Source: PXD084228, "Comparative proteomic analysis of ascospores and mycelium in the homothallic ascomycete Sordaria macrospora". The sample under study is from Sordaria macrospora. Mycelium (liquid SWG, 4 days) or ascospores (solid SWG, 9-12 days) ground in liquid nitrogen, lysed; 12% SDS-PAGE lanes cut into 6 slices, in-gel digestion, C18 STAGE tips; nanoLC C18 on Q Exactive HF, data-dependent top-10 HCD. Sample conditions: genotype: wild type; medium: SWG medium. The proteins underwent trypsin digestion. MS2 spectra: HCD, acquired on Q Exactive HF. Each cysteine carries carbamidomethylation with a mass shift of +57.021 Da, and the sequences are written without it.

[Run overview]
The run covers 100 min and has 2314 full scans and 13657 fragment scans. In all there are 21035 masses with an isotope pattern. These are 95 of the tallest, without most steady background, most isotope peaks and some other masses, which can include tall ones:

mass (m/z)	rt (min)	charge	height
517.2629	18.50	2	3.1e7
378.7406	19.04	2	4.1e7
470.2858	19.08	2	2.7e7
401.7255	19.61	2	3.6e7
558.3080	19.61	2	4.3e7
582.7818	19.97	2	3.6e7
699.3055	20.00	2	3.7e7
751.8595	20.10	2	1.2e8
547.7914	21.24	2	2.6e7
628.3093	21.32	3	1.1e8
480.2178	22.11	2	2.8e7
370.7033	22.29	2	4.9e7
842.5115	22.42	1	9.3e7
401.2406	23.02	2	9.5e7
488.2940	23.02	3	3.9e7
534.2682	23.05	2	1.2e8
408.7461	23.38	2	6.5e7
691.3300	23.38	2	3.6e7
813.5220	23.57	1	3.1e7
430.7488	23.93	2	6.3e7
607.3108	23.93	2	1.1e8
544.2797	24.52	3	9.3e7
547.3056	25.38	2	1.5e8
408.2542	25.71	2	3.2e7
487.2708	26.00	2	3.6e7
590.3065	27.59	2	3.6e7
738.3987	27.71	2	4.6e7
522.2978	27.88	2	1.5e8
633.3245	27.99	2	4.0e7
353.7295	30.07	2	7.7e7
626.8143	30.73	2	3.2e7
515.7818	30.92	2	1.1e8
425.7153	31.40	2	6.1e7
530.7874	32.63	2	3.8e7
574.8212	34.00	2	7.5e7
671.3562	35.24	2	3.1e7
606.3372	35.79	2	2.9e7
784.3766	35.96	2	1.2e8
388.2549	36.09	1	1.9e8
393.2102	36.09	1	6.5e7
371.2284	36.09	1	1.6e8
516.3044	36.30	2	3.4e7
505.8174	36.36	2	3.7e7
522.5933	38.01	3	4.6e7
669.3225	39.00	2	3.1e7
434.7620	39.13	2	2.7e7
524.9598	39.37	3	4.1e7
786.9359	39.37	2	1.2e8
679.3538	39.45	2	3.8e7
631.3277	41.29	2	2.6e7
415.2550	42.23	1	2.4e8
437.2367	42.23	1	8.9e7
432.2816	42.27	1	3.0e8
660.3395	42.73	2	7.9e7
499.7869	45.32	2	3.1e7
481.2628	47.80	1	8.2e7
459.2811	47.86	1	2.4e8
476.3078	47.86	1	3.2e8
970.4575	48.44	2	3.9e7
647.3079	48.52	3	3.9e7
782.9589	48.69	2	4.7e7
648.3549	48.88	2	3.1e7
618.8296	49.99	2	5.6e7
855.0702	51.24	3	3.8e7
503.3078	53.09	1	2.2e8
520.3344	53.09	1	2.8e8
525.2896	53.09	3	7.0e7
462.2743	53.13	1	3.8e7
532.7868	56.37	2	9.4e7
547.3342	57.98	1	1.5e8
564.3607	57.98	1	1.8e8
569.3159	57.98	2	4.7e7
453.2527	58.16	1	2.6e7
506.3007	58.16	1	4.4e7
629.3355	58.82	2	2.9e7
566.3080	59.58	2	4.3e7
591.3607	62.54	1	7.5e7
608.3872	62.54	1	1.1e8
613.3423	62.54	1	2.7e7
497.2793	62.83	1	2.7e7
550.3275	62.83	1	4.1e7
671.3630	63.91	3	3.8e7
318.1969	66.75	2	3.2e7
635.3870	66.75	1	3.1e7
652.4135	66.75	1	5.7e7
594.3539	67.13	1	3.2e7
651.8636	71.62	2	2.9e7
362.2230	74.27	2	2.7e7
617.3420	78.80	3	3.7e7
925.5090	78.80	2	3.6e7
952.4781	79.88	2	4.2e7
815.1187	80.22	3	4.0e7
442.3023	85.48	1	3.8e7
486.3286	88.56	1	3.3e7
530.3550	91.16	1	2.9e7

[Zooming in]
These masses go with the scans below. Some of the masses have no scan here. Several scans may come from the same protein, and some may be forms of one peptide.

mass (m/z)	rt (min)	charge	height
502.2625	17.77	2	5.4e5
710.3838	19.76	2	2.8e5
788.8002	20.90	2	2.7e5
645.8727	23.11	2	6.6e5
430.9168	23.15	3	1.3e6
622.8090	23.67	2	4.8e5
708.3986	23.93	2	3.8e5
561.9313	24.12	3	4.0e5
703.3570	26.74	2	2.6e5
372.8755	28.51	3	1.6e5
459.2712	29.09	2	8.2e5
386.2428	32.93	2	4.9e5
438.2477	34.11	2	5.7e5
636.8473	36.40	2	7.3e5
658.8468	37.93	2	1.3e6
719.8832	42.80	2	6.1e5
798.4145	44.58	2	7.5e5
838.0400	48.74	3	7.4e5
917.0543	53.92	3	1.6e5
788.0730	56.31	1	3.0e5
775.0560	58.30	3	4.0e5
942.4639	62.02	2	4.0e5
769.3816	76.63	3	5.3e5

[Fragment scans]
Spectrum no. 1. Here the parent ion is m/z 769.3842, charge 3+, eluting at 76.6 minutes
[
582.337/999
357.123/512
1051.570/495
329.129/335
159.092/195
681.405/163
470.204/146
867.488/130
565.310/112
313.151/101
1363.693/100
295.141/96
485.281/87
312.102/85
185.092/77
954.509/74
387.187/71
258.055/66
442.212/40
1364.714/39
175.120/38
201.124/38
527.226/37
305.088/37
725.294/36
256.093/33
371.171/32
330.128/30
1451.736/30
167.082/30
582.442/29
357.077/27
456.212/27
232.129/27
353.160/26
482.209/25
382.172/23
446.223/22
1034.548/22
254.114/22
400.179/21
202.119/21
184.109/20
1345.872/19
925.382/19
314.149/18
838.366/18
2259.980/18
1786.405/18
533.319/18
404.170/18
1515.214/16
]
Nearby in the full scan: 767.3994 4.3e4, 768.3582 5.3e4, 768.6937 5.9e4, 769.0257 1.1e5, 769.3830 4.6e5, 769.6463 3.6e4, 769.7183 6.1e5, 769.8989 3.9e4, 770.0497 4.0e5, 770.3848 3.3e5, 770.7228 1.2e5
Best candidate: CN[-17.0265]VIGTDISPSQPSWVPPNVR [75%] / another sequence or form [25%]
From: Methyltransferase (SMACR_09545, A0A8S8ZWZ3), if the peptide is right
Peak annotations: 175.120 [y1 +R] | 485.281 [y4 +PNV] | 582.337 [y5 +P] | 681.405 [y6 +V] | 867.488 [y7 +W] | 954.509 [y8 +S] | 1051.570 [y9 +P] | 1363.693 [y12 +PSQ] | 258.055 [b2 +CN[-17.0265]] | 357.123 [b3 +V] | 470.204 [b4 +I] | 527.226 [b5 +G] | 565.310 [y5-NH3] | 1034.548 [y9-NH3] | 725.294 [b7-H2O] | 838.366 [b8-H2O] | 329.129 [a3] | 442.212 [a4] | 167.082 [internal-SP-H2O] | 185.092 [internal-SP] | 201.124 [internal-IS] | 295.141 [internal-PSQ-H2O] | 313.151 [internal-PSQ] | 353.160 [internal-PSW-H2O] | 371.171 [internal-PSW] | 387.187 [internal-IGTD] | 159.092 [immonium W]

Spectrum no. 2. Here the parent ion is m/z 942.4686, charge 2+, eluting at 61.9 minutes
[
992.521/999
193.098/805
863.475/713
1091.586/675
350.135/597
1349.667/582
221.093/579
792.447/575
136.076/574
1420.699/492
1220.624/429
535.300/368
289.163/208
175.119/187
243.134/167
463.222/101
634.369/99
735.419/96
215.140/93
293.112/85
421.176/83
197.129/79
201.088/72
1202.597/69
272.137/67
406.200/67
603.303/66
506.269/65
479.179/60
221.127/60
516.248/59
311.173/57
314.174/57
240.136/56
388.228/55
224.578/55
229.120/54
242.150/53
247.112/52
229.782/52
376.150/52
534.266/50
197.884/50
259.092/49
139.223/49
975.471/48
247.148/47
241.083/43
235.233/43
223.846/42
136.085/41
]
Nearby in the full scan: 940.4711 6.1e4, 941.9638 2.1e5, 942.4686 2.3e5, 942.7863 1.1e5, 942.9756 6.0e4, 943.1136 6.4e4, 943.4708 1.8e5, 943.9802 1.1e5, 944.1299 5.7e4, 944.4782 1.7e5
Best candidate: unknown

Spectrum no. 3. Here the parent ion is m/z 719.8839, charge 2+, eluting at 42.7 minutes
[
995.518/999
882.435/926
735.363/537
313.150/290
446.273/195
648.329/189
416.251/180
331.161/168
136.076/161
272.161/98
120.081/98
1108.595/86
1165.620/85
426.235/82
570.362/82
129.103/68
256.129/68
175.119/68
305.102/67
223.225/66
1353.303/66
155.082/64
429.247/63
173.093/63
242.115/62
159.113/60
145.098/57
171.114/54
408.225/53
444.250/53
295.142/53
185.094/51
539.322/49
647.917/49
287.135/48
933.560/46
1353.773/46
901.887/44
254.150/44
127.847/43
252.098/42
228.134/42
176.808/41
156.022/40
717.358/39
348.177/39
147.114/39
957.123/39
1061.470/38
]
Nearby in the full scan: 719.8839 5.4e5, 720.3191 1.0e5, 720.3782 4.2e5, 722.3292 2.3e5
Best candidate: ATTGILFSSDVTAR [99%]
From: ATP-dependent RNA helicase (SMACR_00881, A0A8S8ZN63)
Peak annotations: 175.119 [y1 +R] | 446.273 [y4 +VTA] | 648.329 [y6 +SD] | 735.363 [y7 +S] | 882.435 [y8 +F] | 995.518 [y9 +L] | 1108.595 [y10 +I] | 1165.620 [y11 +G] | 173.093 [b2 +AT] | 331.161 [b4 +TG] | 444.250 [b5 +I] | 429.247 [y4-NH3] | 717.358 [y7-H2O] | 155.082 [b2-H2O] | 256.129 [b3-H2O] | 313.150 [b4-H2O] | 426.235 [b5-H2O] | 539.322 [b6-H2O] | 145.098 [a2] | 416.251 [a5] | 171.114 [internal-GI] | 254.150 [internal-TGI-H2O] | 272.161 [internal-TGI] | 120.081 [immonium F]

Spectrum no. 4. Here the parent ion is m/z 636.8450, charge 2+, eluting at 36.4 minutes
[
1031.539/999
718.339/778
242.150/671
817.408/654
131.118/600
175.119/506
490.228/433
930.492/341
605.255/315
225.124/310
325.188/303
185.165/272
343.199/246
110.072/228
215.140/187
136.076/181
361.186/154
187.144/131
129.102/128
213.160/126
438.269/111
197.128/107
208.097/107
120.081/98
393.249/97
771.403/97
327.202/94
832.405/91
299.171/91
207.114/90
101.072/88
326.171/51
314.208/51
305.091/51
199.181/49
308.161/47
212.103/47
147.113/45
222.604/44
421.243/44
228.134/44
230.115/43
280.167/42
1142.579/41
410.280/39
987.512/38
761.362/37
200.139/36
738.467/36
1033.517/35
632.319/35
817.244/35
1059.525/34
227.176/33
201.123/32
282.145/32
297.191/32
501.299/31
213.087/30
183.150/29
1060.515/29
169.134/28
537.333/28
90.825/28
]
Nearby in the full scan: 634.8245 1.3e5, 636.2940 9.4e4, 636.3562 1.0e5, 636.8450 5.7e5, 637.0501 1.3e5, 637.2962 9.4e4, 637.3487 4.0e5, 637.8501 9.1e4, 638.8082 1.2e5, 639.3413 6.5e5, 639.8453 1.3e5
Best candidate: LQTLVLDEADR [99%]
From: ATP-dependent RNA helicase (SMACR_00881, A0A8S8ZN63)
Peak annotations: 175.119 [y1 +R] | 361.186 [y3 +AD] | 490.228 [y4 +E] | 605.255 [y5 +D] | 718.339 [y6 +L] | 817.408 [y7 +V] | 930.492 [y8 +L] | 1031.539 [y9 +T] | 242.150 [b2 +LQ] | 343.199 [b3 +T] | 1142.579 [y10-NH3] | 225.124 [b2-NH3] | 325.188 [b3-H2O] | 326.171 [b3-NH3] | 438.269 [b4-H2O] | 185.165 [internal-LV-CO] | 187.144 [internal-TL-CO] | 197.128 [internal-TL-H2O] | 212.103 [internal-QT-H2O] | 213.160 [internal-LV] | 215.140 [internal-TL] | 230.115 [internal-QT] | 314.208 [internal-TLV] | 101.072 [immonium Q]

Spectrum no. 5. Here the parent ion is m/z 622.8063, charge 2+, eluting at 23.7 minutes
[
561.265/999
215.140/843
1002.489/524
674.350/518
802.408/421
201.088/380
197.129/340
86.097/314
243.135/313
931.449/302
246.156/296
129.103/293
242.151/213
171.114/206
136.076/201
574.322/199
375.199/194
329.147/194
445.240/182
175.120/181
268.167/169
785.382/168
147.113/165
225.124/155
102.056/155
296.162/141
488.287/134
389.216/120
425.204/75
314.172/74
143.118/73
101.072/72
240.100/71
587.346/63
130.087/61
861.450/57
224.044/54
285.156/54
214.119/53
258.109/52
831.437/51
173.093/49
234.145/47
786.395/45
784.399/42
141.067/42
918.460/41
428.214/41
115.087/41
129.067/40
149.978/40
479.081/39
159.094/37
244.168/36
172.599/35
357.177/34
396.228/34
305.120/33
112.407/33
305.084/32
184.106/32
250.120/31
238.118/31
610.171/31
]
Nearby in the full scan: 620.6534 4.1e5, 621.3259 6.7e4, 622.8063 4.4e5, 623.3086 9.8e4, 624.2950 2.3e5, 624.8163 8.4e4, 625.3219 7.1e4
Best candidate: ELAEQIGEEAR [90%]
From: ATP-dependent RNA helicase (SMACR_00881, A0A8S8ZN63)
Peak annotations: 175.120 [y1 +R] | 246.156 [y2 +A] | 375.199 [y3 +E] | 561.265 [y5 +GE] | 674.350 [y6 +I] | 802.408 [y7 +Q] | 931.449 [y8 +E] | 1002.489 [y9 +A] | 243.135 [b2 +EL] | 314.172 [b3 +A] | 784.399 [y7-H2O] | 785.382 [y7-NH3] | 225.124 [b2-H2O] | 296.162 [b3-H2O] | 425.204 [b4-H2O] | 102.056 [a1] | 215.140 [a2] | 143.118 [internal-IG-CO] | 171.114 [internal-IG] | 173.093 [internal-AE-CO] | 201.088 [internal-AE] | 240.100 [internal-EQ-H2O] | 242.151 [internal-QI] | 258.109 [internal-EQ] | 329.147 [internal-AEQ] | 428.214 [internal-EQIG] | 86.097 [immonium L/I] | 101.072 [immonium Q]

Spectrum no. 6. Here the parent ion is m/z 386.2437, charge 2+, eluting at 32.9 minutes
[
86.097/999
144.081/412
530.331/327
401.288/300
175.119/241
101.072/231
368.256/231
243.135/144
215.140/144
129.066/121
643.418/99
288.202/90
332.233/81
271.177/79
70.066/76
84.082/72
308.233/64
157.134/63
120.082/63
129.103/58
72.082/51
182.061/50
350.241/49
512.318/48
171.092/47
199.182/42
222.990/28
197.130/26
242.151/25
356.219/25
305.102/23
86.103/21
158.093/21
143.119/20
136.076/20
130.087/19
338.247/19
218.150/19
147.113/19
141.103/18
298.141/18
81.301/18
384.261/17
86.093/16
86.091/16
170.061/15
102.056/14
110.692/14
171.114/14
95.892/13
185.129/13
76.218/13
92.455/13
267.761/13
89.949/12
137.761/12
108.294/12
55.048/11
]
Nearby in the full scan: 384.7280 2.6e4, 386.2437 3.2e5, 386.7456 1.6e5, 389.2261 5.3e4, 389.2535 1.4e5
Best candidate: GALELLR [99%]
From: Galactokinase (SMACR_03772, A0A8S8ZGU7)
Peak annotations: 175.119 [y1 +R] | 288.202 [y2 +L] | 401.288 [y3 +L] | 530.331 [y4 +E] | 643.418 [y5 +L] | 129.066 [b2 +GA] | 242.151 [b3 +L] | 158.093 [y1-NH3] | 271.177 [y2-NH3] | 384.261 [y3-NH3] | 512.318 [y4-H2O] | 101.072 [a2] | 157.134 [internal-AL-CO] | 185.129 [internal-AL] | 215.140 [internal-LE-CO] | 243.135 [internal-LE] | 356.219 [internal-LEL] | 86.097 [immonium L/I] | 102.056 [immonium E]

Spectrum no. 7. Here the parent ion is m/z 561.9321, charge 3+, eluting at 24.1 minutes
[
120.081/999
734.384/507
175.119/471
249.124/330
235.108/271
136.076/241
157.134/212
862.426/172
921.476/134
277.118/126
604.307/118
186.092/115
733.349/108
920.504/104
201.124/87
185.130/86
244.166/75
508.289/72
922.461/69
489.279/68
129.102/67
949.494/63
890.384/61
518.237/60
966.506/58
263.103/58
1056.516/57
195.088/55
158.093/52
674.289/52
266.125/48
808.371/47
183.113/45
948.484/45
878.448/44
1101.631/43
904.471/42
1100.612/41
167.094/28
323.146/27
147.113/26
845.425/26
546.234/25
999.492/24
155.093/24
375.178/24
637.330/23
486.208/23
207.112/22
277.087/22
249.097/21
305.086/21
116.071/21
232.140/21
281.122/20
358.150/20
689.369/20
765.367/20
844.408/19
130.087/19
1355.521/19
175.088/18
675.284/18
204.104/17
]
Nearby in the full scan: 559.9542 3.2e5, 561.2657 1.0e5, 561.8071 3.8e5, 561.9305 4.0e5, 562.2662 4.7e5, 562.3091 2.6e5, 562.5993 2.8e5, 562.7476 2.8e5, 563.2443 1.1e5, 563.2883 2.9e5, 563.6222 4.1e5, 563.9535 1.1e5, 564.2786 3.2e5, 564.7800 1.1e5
Best candidate: FESTYGHQPEFVSR [99%]
From: Galactokinase (SMACR_03772, A0A8S8ZGU7)
Peak annotations: 175.119 [y1 +R] | 508.289 [y4 +FVS] | 637.330 [y5 +E] | 734.384 [y6 +P] | 862.426 [y7 +Q] | 999.492 [y8 +H] | 1056.516 [y9 +G] | 277.118 [b2 +FE] | 158.093 [y1-NH3] | 845.425 [y7-NH3] | 249.124 [a2] | 167.094 [internal-GH-CO] | 195.088 [internal-GH] | 266.125 [internal-HQ] | 323.146 [internal-GHQ] | 358.150 [internal-YGH] | 486.208 [internal-YGHQ] | 120.081 [immonium F] | 136.076 [immonium Y]

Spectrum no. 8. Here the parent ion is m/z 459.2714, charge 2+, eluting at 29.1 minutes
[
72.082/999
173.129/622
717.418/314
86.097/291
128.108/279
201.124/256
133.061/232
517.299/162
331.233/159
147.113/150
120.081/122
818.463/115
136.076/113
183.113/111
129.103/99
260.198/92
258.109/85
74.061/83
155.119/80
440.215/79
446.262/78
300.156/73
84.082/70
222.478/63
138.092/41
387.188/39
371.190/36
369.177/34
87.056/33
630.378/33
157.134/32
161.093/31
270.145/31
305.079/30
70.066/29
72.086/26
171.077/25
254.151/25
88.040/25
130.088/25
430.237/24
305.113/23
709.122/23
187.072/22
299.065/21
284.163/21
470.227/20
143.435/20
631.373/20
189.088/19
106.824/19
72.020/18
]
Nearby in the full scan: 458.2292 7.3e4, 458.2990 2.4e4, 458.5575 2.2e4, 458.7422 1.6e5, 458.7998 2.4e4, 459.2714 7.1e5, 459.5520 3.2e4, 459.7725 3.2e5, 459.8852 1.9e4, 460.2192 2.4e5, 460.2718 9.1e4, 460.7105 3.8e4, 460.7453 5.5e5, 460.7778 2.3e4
Best candidate: VTSLADALK [99%]
From: Ribose-phosphate pyrophosphokinase 1 (SMACR_01739, A0A8S9A267)
Peak annotations: 147.113 [y1 +K] | 260.198 [y2 +L] | 331.233 [y3 +A] | 446.262 [y4 +D] | 517.299 [y5 +A] | 630.378 [y6 +L] | 717.418 [y7 +S] | 818.463 [y8 +T] | 201.124 [b2 +VT] | 129.103 [y1-H2O] | 130.088 [y1-NH3] | 183.113 [b2-H2O] | 270.145 [b3-H2O] | 173.129 [a2] | 161.093 [internal-TS-CO] | 171.077 [internal-TS-H2O] | 187.072 [internal-AD] | 189.088 [internal-TS] | 258.109 [internal-ADA] | 300.156 [internal-LAD] | 371.190 [internal-LADA] | 387.188 [internal-SLAD] | 72.082 [immonium V] | 74.061 [immonium T] | 84.082 [immonium K-NH3] | 86.097 [immonium L/I] | 88.040 [immonium D]

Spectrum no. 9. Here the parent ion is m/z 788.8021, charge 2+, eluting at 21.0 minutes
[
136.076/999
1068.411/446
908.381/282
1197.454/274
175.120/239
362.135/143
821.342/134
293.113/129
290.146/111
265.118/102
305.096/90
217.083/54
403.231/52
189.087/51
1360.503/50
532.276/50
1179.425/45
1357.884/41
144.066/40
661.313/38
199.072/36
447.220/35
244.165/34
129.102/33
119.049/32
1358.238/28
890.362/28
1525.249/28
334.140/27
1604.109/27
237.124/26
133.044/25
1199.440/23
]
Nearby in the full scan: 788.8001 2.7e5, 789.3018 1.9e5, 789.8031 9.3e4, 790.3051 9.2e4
Best candidate: DTYECSCEEIDR [99%]
From: Galactokinase (SMACR_03772, A0A8S8ZGU7)
Peak annotations: 175.120 [y1 +R] | 290.146 [y2 +D] | 403.231 [y3 +I] | 532.276 [y4 +E] | 661.313 [y5 +E] | 821.342 [y6 +C] | 908.381 [y7 +S] | 1068.411 [y8 +C] | 1197.454 [y9 +E] | 1360.503 [y10 +Y] | 217.083 [b2 +DT] | 890.362 [y7-H2O] | 199.072 [b2-H2O] | 362.135 [b3-H2O] | 189.087 [a2] | 237.124 [internal-TY-CO] | 265.118 [internal-TY] | 293.113 [internal-YE] | 133.044 [immonium C(cam)] | 136.076 [immonium Y]

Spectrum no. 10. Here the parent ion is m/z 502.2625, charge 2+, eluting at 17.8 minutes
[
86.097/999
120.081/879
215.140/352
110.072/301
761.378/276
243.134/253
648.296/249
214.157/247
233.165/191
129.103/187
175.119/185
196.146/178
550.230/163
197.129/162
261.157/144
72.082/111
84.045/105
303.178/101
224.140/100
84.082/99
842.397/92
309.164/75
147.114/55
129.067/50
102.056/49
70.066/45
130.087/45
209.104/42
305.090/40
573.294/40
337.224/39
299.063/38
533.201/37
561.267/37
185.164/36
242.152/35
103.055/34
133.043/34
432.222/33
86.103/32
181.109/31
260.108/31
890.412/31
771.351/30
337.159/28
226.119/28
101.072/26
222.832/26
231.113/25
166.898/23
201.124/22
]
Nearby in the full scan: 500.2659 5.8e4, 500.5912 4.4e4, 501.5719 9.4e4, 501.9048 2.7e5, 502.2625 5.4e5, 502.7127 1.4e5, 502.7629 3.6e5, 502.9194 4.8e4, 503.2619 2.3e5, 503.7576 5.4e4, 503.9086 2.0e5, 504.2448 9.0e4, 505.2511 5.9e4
Best candidate: LELSEEQR [90%]
From: Galactokinase (SMACR_03772, A0A8S8ZGU7)
Peak annotations: 175.119 [y1 +R] | 303.178 [y2 +Q] | 432.222 [y3 +E] | 561.267 [y4 +E] | 648.296 [y5 +S] | 761.378 [y6 +L] | 243.134 [b2 +LE] | 215.140 [a2] | 84.045 [immonium E-H2O] | 86.097 [immonium L/I] | 101.072 [immonium Q] | 102.056 [immonium E]

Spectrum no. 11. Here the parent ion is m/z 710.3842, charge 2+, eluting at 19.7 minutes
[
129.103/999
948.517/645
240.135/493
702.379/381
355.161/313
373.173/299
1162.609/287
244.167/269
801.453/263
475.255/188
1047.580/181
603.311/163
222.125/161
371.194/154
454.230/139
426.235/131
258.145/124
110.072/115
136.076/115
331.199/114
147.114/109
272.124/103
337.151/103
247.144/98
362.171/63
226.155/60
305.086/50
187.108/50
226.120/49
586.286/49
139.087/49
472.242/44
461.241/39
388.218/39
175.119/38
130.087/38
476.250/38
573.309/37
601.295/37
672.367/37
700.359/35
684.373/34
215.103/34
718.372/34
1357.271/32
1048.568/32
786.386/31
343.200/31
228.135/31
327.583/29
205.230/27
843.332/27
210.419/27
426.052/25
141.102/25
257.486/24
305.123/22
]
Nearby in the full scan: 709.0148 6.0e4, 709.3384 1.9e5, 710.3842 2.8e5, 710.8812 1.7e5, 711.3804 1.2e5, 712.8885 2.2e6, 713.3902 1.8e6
Best candidate: EKDVFVVQSGSPK [99%]
From: Ribose-phosphate pyrophosphokinase 1 (SMACR_01739, A0A8S9A267)
Peak annotations: 147.114 [y1 +K] | 244.167 [y2 +P] | 331.199 [y3 +S] | 388.218 [y4 +G] | 475.255 [y5 +S] | 603.311 [y6 +Q] | 702.379 [y7 +V] | 801.453 [y8 +V] | 948.517 [y9 +F] | 1047.580 [y10 +V] | 1162.609 [y11 +D] | 258.145 [b2 +EK] | 373.173 [b3 +D] | 472.242 [b4 +V] | 718.372 [b6 +FV] | 129.103 [y1-H2O] | 130.087 [y1-NH3] | 226.155 [y2-H2O] | 371.194 [y4-NH3] | 586.286 [y6-NH3] | 684.373 [y7-H2O] | 240.135 [b2-H2O] | 355.161 [b3-H2O] | 454.230 [b4-H2O] | 601.295 [b5-H2O] | 700.359 [b6-H2O] | 187.108 [internal-DV-CO] | 215.103 [internal-DV] | 228.135 [internal-VQ] | 247.144 [internal-VF] | 343.200 [internal-KDV] | 362.171 [internal-DVF] | 461.241 [internal-DVFV]

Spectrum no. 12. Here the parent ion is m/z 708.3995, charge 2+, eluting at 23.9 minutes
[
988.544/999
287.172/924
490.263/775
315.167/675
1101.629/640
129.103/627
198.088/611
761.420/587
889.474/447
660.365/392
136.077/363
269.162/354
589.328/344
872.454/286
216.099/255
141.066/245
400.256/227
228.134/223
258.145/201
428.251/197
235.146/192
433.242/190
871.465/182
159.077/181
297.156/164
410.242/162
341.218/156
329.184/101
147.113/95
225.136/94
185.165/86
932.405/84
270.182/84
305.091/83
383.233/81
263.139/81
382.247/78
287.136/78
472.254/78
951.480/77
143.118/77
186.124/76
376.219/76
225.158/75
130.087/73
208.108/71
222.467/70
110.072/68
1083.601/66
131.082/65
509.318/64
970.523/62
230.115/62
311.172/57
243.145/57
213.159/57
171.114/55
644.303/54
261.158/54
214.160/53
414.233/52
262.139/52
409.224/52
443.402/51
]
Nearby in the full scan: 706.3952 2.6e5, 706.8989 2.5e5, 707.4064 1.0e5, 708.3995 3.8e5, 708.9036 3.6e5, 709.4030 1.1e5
Best candidate: GTGVIVQTAVGGTQK [99%]
From: ATP-dependent RNA helicase (SMACR_00881, A0A8S8ZN63)
Peak annotations: 147.113 [y1 +K] | 376.219 [y3 +TQ] | 433.242 [y4 +G] | 490.263 [y5 +G] | 589.328 [y6 +V] | 660.365 [y7 +A] | 761.420 [y8 +T] | 889.474 [y9 +Q] | 988.544 [y10 +V] | 1101.629 [y11 +I] | 159.077 [b2 +GT] | 216.099 [b3 +G] | 315.167 [b4 +V] | 428.251 [b5 +I] | 129.103 [y1-H2O] | 130.087 [y1-NH3] | 258.145 [y2-NH3] | 472.254 [y5-H2O] | 871.465 [y9-H2O] | 872.454 [y9-NH3] | 141.066 [b2-H2O] | 198.088 [b3-H2O] | 297.156 [b4-H2O] | 410.242 [b5-H2O] | 131.082 [a2] | 287.172 [a4] | 400.256 [a5] | 143.118 [internal-AV-CO] | 171.114 [internal-AV] | 185.165 [internal-VI-CO] | 213.159 [internal-VI] | 228.134 [internal-VQ] | 230.115 [internal-QT] | 270.182 [internal-GVI] | 287.136 [internal-GTQ] | 311.172 [internal-VQT-H2O] | 329.184 [internal-VQT] | 341.218 [internal-IVQ]

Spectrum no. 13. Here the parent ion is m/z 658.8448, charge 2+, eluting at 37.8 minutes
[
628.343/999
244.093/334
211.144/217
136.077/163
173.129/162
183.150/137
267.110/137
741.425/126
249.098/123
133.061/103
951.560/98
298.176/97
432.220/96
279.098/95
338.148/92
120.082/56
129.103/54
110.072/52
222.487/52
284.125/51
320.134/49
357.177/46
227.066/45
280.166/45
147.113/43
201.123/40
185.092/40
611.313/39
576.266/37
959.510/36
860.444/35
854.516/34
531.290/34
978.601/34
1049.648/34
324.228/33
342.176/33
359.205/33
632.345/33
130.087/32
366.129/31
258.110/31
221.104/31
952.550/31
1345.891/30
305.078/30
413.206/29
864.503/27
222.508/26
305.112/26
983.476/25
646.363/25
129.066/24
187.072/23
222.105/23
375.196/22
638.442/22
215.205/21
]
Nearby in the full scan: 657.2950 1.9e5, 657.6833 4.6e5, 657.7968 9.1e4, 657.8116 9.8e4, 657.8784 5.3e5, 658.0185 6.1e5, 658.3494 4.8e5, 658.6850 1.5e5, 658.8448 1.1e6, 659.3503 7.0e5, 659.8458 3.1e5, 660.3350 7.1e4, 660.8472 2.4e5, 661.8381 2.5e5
Best candidate: YDSPLIPTAPSR [99%]
From: SPRY domain-containing protein (SMACR_00196, A0A8S9A6K9)
Peak annotations: 359.205 [y3 +PSR] | 531.290 [y5 +TA] | 628.343 [y6 +P] | 741.425 [y7 +I] | 854.516 [y8 +L] | 951.560 [y9 +P] | 279.098 [b2 +YD] | 366.129 [b3 +S] | 576.266 [b5 +PL] | 342.176 [y3-NH3] | 611.313 [y6-NH3] | 280.166 [internal-SPL-H2O] | 298.176 [internal-SPL] | 324.228 [internal-PLI] | 357.177 [internal-TAPS] | 413.206 [internal-DSPL] | 136.077 [immonium Y]

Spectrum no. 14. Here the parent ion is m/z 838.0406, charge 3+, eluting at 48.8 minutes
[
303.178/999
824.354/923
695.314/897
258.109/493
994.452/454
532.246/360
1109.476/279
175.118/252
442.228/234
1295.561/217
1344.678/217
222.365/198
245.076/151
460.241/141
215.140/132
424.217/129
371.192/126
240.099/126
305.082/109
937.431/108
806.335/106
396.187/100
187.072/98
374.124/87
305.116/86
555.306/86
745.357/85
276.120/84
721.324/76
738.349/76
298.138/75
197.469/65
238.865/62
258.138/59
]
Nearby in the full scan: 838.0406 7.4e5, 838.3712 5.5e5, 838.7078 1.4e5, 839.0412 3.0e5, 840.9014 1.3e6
Best candidate: SSTLALDGVDEEGEDGLEYNDQR [99%]
From: Ribose-phosphate pyrophosphokinase 1 (SMACR_01739, A0A8S9A267)
Peak annotations: 175.118 [y1 +R] | 303.178 [y2 +Q] | 532.246 [y4 +ND] | 695.314 [y5 +Y] | 824.354 [y6 +E] | 937.431 [y7 +L] | 994.452 [y8 +G] | 1109.476 [y9 +D] | 1295.561 [y11 +GE] | 276.120 [b3 +SST] | 460.241 [b5 +LA] | 806.335 [y6-H2O] | 258.109 [b3-H2O] | 371.192 [b4-H2O] | 442.228 [b5-H2O] | 555.306 [b6-H2O] | 187.072 [internal-EG] | 215.140 [internal-TL] | 245.076 [internal-DE]

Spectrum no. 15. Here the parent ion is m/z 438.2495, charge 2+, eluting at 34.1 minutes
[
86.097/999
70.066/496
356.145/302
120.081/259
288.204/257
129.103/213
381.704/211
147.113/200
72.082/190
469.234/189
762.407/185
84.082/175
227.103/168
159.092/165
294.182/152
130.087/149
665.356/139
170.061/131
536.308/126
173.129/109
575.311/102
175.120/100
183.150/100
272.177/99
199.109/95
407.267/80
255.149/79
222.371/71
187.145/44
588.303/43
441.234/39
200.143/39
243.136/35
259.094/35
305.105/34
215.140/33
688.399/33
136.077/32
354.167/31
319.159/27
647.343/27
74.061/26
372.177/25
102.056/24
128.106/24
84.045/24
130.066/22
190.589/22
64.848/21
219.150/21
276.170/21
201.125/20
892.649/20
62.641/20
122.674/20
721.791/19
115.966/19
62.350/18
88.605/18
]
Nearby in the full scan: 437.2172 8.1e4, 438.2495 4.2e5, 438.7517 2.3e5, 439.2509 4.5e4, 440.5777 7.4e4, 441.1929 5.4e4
Best candidate: LPEELFK [99%]
From: ATP-dependent RNA helicase (SMACR_00881, A0A8S8ZN63)
Peak annotations: 147.113 [y1 +K] | 294.182 [y2 +F] | 407.267 [y3 +L] | 536.308 [y4 +E] | 665.356 [y5 +E] | 762.407 [y6 +P] | 381.704 [y6++] | 469.234 [b4] | 129.103 [y1-H2O] | 130.087 [y1-NH3] | 276.170 [y2-H2O] | 647.343 [y5-H2O] | 183.150 [a2] | 441.234 [a4] | 199.109 [internal-PE-CO] | 215.140 [internal-EL-CO] | 227.103 [internal-PE] | 243.136 [internal-EL] | 259.094 [internal-EE] | 354.167 [internal-EEL-H2O] | 356.145 [internal-PEE] | 372.177 [internal-EEL] | 70.066 [immonium P] | 84.045 [immonium E-H2O] | 84.082 [immonium K-NH3] | 86.097 [immonium L/I] | 102.056 [immonium E] | 120.081 [immonium F]

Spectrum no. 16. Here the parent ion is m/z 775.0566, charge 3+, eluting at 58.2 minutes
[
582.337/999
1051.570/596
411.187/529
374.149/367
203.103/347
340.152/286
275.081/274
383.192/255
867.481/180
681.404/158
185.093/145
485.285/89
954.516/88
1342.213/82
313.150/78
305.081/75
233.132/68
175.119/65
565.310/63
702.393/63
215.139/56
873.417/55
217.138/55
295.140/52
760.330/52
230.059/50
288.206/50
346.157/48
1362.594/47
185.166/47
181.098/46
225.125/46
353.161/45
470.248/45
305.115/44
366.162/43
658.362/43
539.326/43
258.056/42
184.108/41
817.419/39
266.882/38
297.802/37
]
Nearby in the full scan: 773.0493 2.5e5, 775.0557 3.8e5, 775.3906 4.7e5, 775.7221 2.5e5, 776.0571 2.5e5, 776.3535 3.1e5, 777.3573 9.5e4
Best candidate: CNVIGTDISPSQPSWVPPNVR [99%]
From: Methyltransferase (SMACR_09545, A0A8S8ZWZ3)
Peak annotations: 175.119 [y1 +R] | 485.285 [y4 +PNV] | 582.337 [y5 +P] | 681.404 [y6 +V] | 867.481 [y7 +W] | 954.516 [y8 +S] | 1051.570 [y9 +P] | 275.081 [b2 +CN] | 374.149 [b3 +V] | 760.330 [b7] | 873.417 [b8 +I] | 565.310 [y5-NH3] | 258.056 [b2-NH3] | 346.157 [a3] | 185.093 [internal-SP] | 295.140 [internal-PSQ-H2O] | 313.150 [internal-PSQ]

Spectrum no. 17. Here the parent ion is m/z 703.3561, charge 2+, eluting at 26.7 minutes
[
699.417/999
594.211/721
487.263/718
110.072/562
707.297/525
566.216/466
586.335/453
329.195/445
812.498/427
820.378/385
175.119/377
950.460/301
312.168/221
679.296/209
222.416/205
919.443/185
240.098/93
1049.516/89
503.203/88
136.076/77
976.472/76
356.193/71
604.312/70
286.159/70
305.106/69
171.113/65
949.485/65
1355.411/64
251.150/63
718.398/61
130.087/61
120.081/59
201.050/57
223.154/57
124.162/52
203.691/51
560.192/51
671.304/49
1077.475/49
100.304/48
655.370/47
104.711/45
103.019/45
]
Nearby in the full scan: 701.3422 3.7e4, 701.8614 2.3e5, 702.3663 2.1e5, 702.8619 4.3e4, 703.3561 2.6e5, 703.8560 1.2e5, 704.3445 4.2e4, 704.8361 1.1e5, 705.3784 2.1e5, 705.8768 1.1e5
Best candidate: [-17.0265]-QQGCHILVGTPGR [99%]
From: ATP-dependent RNA helicase (SMACR_00881, A0A8S8ZN63)
Peak annotations: 175.119 [y1 +R] | 329.195 [y3 +PG] | 487.263 [y5 +GT] | 586.335 [y6 +V] | 699.417 [y7 +L] | 812.498 [y8 +I] | 240.098 [b2 +[-17.0265]-QQ] | 594.211 [b5 +GCH] | 707.297 [b6 +I] | 820.378 [b7 +L] | 919.443 [b8 +V] | 976.472 [b9 +G] | 312.168 [y3-NH3] | 566.216 [a5] | 679.296 [a6] | 223.154 [internal-HI-CO] | 251.150 [internal-HI] | 110.072 [immonium H]

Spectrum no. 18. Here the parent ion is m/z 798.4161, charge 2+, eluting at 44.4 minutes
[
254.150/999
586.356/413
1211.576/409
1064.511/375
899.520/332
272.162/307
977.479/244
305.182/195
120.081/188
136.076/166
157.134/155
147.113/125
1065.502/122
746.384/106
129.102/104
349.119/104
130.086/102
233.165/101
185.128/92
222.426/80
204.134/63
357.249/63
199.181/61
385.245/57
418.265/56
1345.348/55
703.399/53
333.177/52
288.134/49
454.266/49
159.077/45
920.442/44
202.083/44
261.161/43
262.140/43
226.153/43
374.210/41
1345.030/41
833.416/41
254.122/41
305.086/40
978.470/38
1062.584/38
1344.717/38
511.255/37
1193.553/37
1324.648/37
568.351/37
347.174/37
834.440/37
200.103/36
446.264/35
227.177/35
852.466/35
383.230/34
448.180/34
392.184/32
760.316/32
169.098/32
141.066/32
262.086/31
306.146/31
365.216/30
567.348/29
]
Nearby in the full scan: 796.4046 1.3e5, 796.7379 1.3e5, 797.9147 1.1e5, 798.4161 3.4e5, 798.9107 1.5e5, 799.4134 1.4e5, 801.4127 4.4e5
Best candidate: GTLIFSGSSCPALTGK [99%]
From: Ribose-phosphate pyrophosphokinase 1 (SMACR_01739, A0A8S9A267)
Peak annotations: 147.113 [y1 +K] | 204.134 [y2 +G] | 305.182 [y3 +T] | 418.265 [y4 +L] | 586.356 [y6 +PA] | 746.384 [y7 +C] | 833.416 [y8 +S] | 920.442 [y9 +S] | 977.479 [y10 +G] | 1064.511 [y11 +S] | 1211.576 [y12 +F] | 1324.648 [y13 +I] | 159.077 [b2 +GT] | 272.162 [b3 +L] | 385.245 [b4 +I] | 129.102 [y1-H2O] | 130.086 [y1-NH3] | 568.351 [y6-H2O] | 1193.553 [y12-H2O] | 141.066 [b2-H2O] | 254.150 [b3-H2O] | 357.249 [a4] | 157.134 [internal-AL-CO] | 169.098 [internal-PA] | 185.128 [internal-AL] | 199.181 [internal-LI-CO] | 227.177 [internal-LI] | 233.165 [internal-IF-CO] | 261.161 [internal-IF] | 383.230 [internal-PALT] | 120.081 [immonium F]

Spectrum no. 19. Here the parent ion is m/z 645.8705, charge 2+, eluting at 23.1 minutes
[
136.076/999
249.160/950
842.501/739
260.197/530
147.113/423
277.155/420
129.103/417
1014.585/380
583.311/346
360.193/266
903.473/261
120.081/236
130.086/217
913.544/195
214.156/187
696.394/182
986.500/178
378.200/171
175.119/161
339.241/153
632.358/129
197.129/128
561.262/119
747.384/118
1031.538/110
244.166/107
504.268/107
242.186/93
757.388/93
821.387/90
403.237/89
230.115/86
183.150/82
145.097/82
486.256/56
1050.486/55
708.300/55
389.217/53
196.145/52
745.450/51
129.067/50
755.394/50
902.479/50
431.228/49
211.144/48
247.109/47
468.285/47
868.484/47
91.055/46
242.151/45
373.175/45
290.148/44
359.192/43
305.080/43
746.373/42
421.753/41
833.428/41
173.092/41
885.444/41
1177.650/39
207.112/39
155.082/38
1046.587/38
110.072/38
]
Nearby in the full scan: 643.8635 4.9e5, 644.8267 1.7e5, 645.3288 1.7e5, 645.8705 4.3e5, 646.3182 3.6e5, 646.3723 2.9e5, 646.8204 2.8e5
Best candidate: LYTAPLKEDIK [99%]
From: Methyltransferase (SMACR_09545, A0A8S8ZWZ3)
Peak annotations: 147.113 [y1 +K] | 260.197 [y2 +I] | 504.268 [y4 +ED] | 632.358 [y5 +K] | 745.450 [y6 +L] | 842.501 [y7 +P] | 421.753 [y7++] | 913.544 [y8 +A] | 1014.585 [y9 +T] | 1177.650 [y10 +Y] | 277.155 [b2 +LY] | 378.200 [b3 +T] | 1031.538 [b9] | 129.103 [y1-H2O] | 130.086 [y1-NH3] | 242.186 [y2-H2O] | 486.256 [y4-H2O] | 360.193 [b3-H2O] | 431.228 [b4-H2O] | 249.160 [a2] | 145.097 [internal-TA-CO] | 155.082 [internal-TA-H2O] | 173.092 [internal-TA] | 183.150 [internal-PL-CO] | 211.144 [internal-PL] | 339.241 [internal-PLK] | 373.175 [internal-KED] | 468.285 [internal-PLKE] | 583.311 [internal-PLKED] | 696.394 [internal-PLKEDI] | 136.076 [immonium Y]
Looks chimeric with: QITQLM[+15.9949]GDVDR [z=2] - 175.119 [y1] | 242.151 [b2] | 290.148 [y2] | 389.217 [y3] | 561.262 [y5] | 708.300 [y6] | 821.387 [y7] | 1050.486 [y9]

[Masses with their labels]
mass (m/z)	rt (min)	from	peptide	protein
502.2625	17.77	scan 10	LELSEEQR	Galactokinase (A0A8S8ZGU7)
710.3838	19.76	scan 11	EKDVFVVQSGSPK	Ribose-phosphate pyrophosphokinase 1 (A0A8S9A267)
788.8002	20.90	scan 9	DTYECSCEEIDR	Galactokinase (A0A8S8ZGU7)
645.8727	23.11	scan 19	LYTAPLKEDIK	Methyltransferase (A0A8S8ZWZ3)
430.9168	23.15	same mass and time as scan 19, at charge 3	LYTAPLKEDIK	Methyltransferase (A0A8S8ZWZ3)
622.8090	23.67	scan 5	ELAEQIGEEAR	ATP-dependent RNA helicase (A0A8S8ZN63)
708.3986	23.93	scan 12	GTGVIVQTAVGGTQK	ATP-dependent RNA helicase (A0A8S8ZN63)
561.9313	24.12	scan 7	FESTYGHQPEFVSR	Galactokinase (A0A8S8ZGU7)
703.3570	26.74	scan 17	[-17.0265]-QQGCHILVGTPGR	ATP-dependent RNA helicase (A0A8S8ZN63)
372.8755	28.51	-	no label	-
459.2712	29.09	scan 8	VTSLADALK	Ribose-phosphate pyrophosphokinase 1 (A0A8S9A267)
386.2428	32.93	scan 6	GALELLR	Galactokinase (A0A8S8ZGU7)
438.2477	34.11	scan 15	LPEELFK	ATP-dependent RNA helicase (A0A8S8ZN63)
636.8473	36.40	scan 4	LQTLVLDEADR	ATP-dependent RNA helicase (A0A8S8ZN63)
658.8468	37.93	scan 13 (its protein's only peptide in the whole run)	YDSPLIPTAPSR	SPRY domain-containing protein (A0A8S9A6K9) (rests on one peptide)
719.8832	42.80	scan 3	ATTGILFSSDVTAR	ATP-dependent RNA helicase (A0A8S8ZN63)
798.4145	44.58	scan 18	GTLIFSGSSCPALTGK	Ribose-phosphate pyrophosphokinase 1 (A0A8S9A267)
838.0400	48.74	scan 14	SSTLALDGVDEEGEDGLEYNDQR	Ribose-phosphate pyrophosphokinase 1 (A0A8S9A267)
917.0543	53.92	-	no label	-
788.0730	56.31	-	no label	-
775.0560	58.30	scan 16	CNVIGTDISPSQPSWVPPNVR	Methyltransferase (A0A8S8ZWZ3)
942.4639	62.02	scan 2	no label	-
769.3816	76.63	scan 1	CN[-17.0265]VIGTDISPSQPSWVPPNVR (uncertain)	Methyltransferase (A0A8S8ZWZ3), if the peptide is right

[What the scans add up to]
- Scans 3, 4, 5, 12, 15 and 17: 6 peptides of ATP-dependent RNA helicase (SMACR_00881, A0A8S8ZN63). These scans cover residues 168-178, 183-197, 206-218, 235-245, 404-417 and 510-516 of its 626 residues.
- Scans 6, 7, 9 and 10: 4 peptides of Galactokinase (SMACR_03772, A0A8S8ZGU7). These scans cover residues 34-47, 134-140, 441-452 and 500-507 of its 531 residues.
- Scans 8, 11, 14 and 18: 4 peptides of Ribose-phosphate pyrophosphokinase 1 (SMACR_01739, A0A8S9A267). These scans cover residues 3-18, 50-62, 178-186 and 268-290 of its 483 residues.
- Scans 16 and 19: 2 peptides of Methyltransferase (SMACR_09545, A0A8S8ZWZ3). These scans cover residues 140-150 and 175-195 of its 389 residues. Scan 1 may belong here too.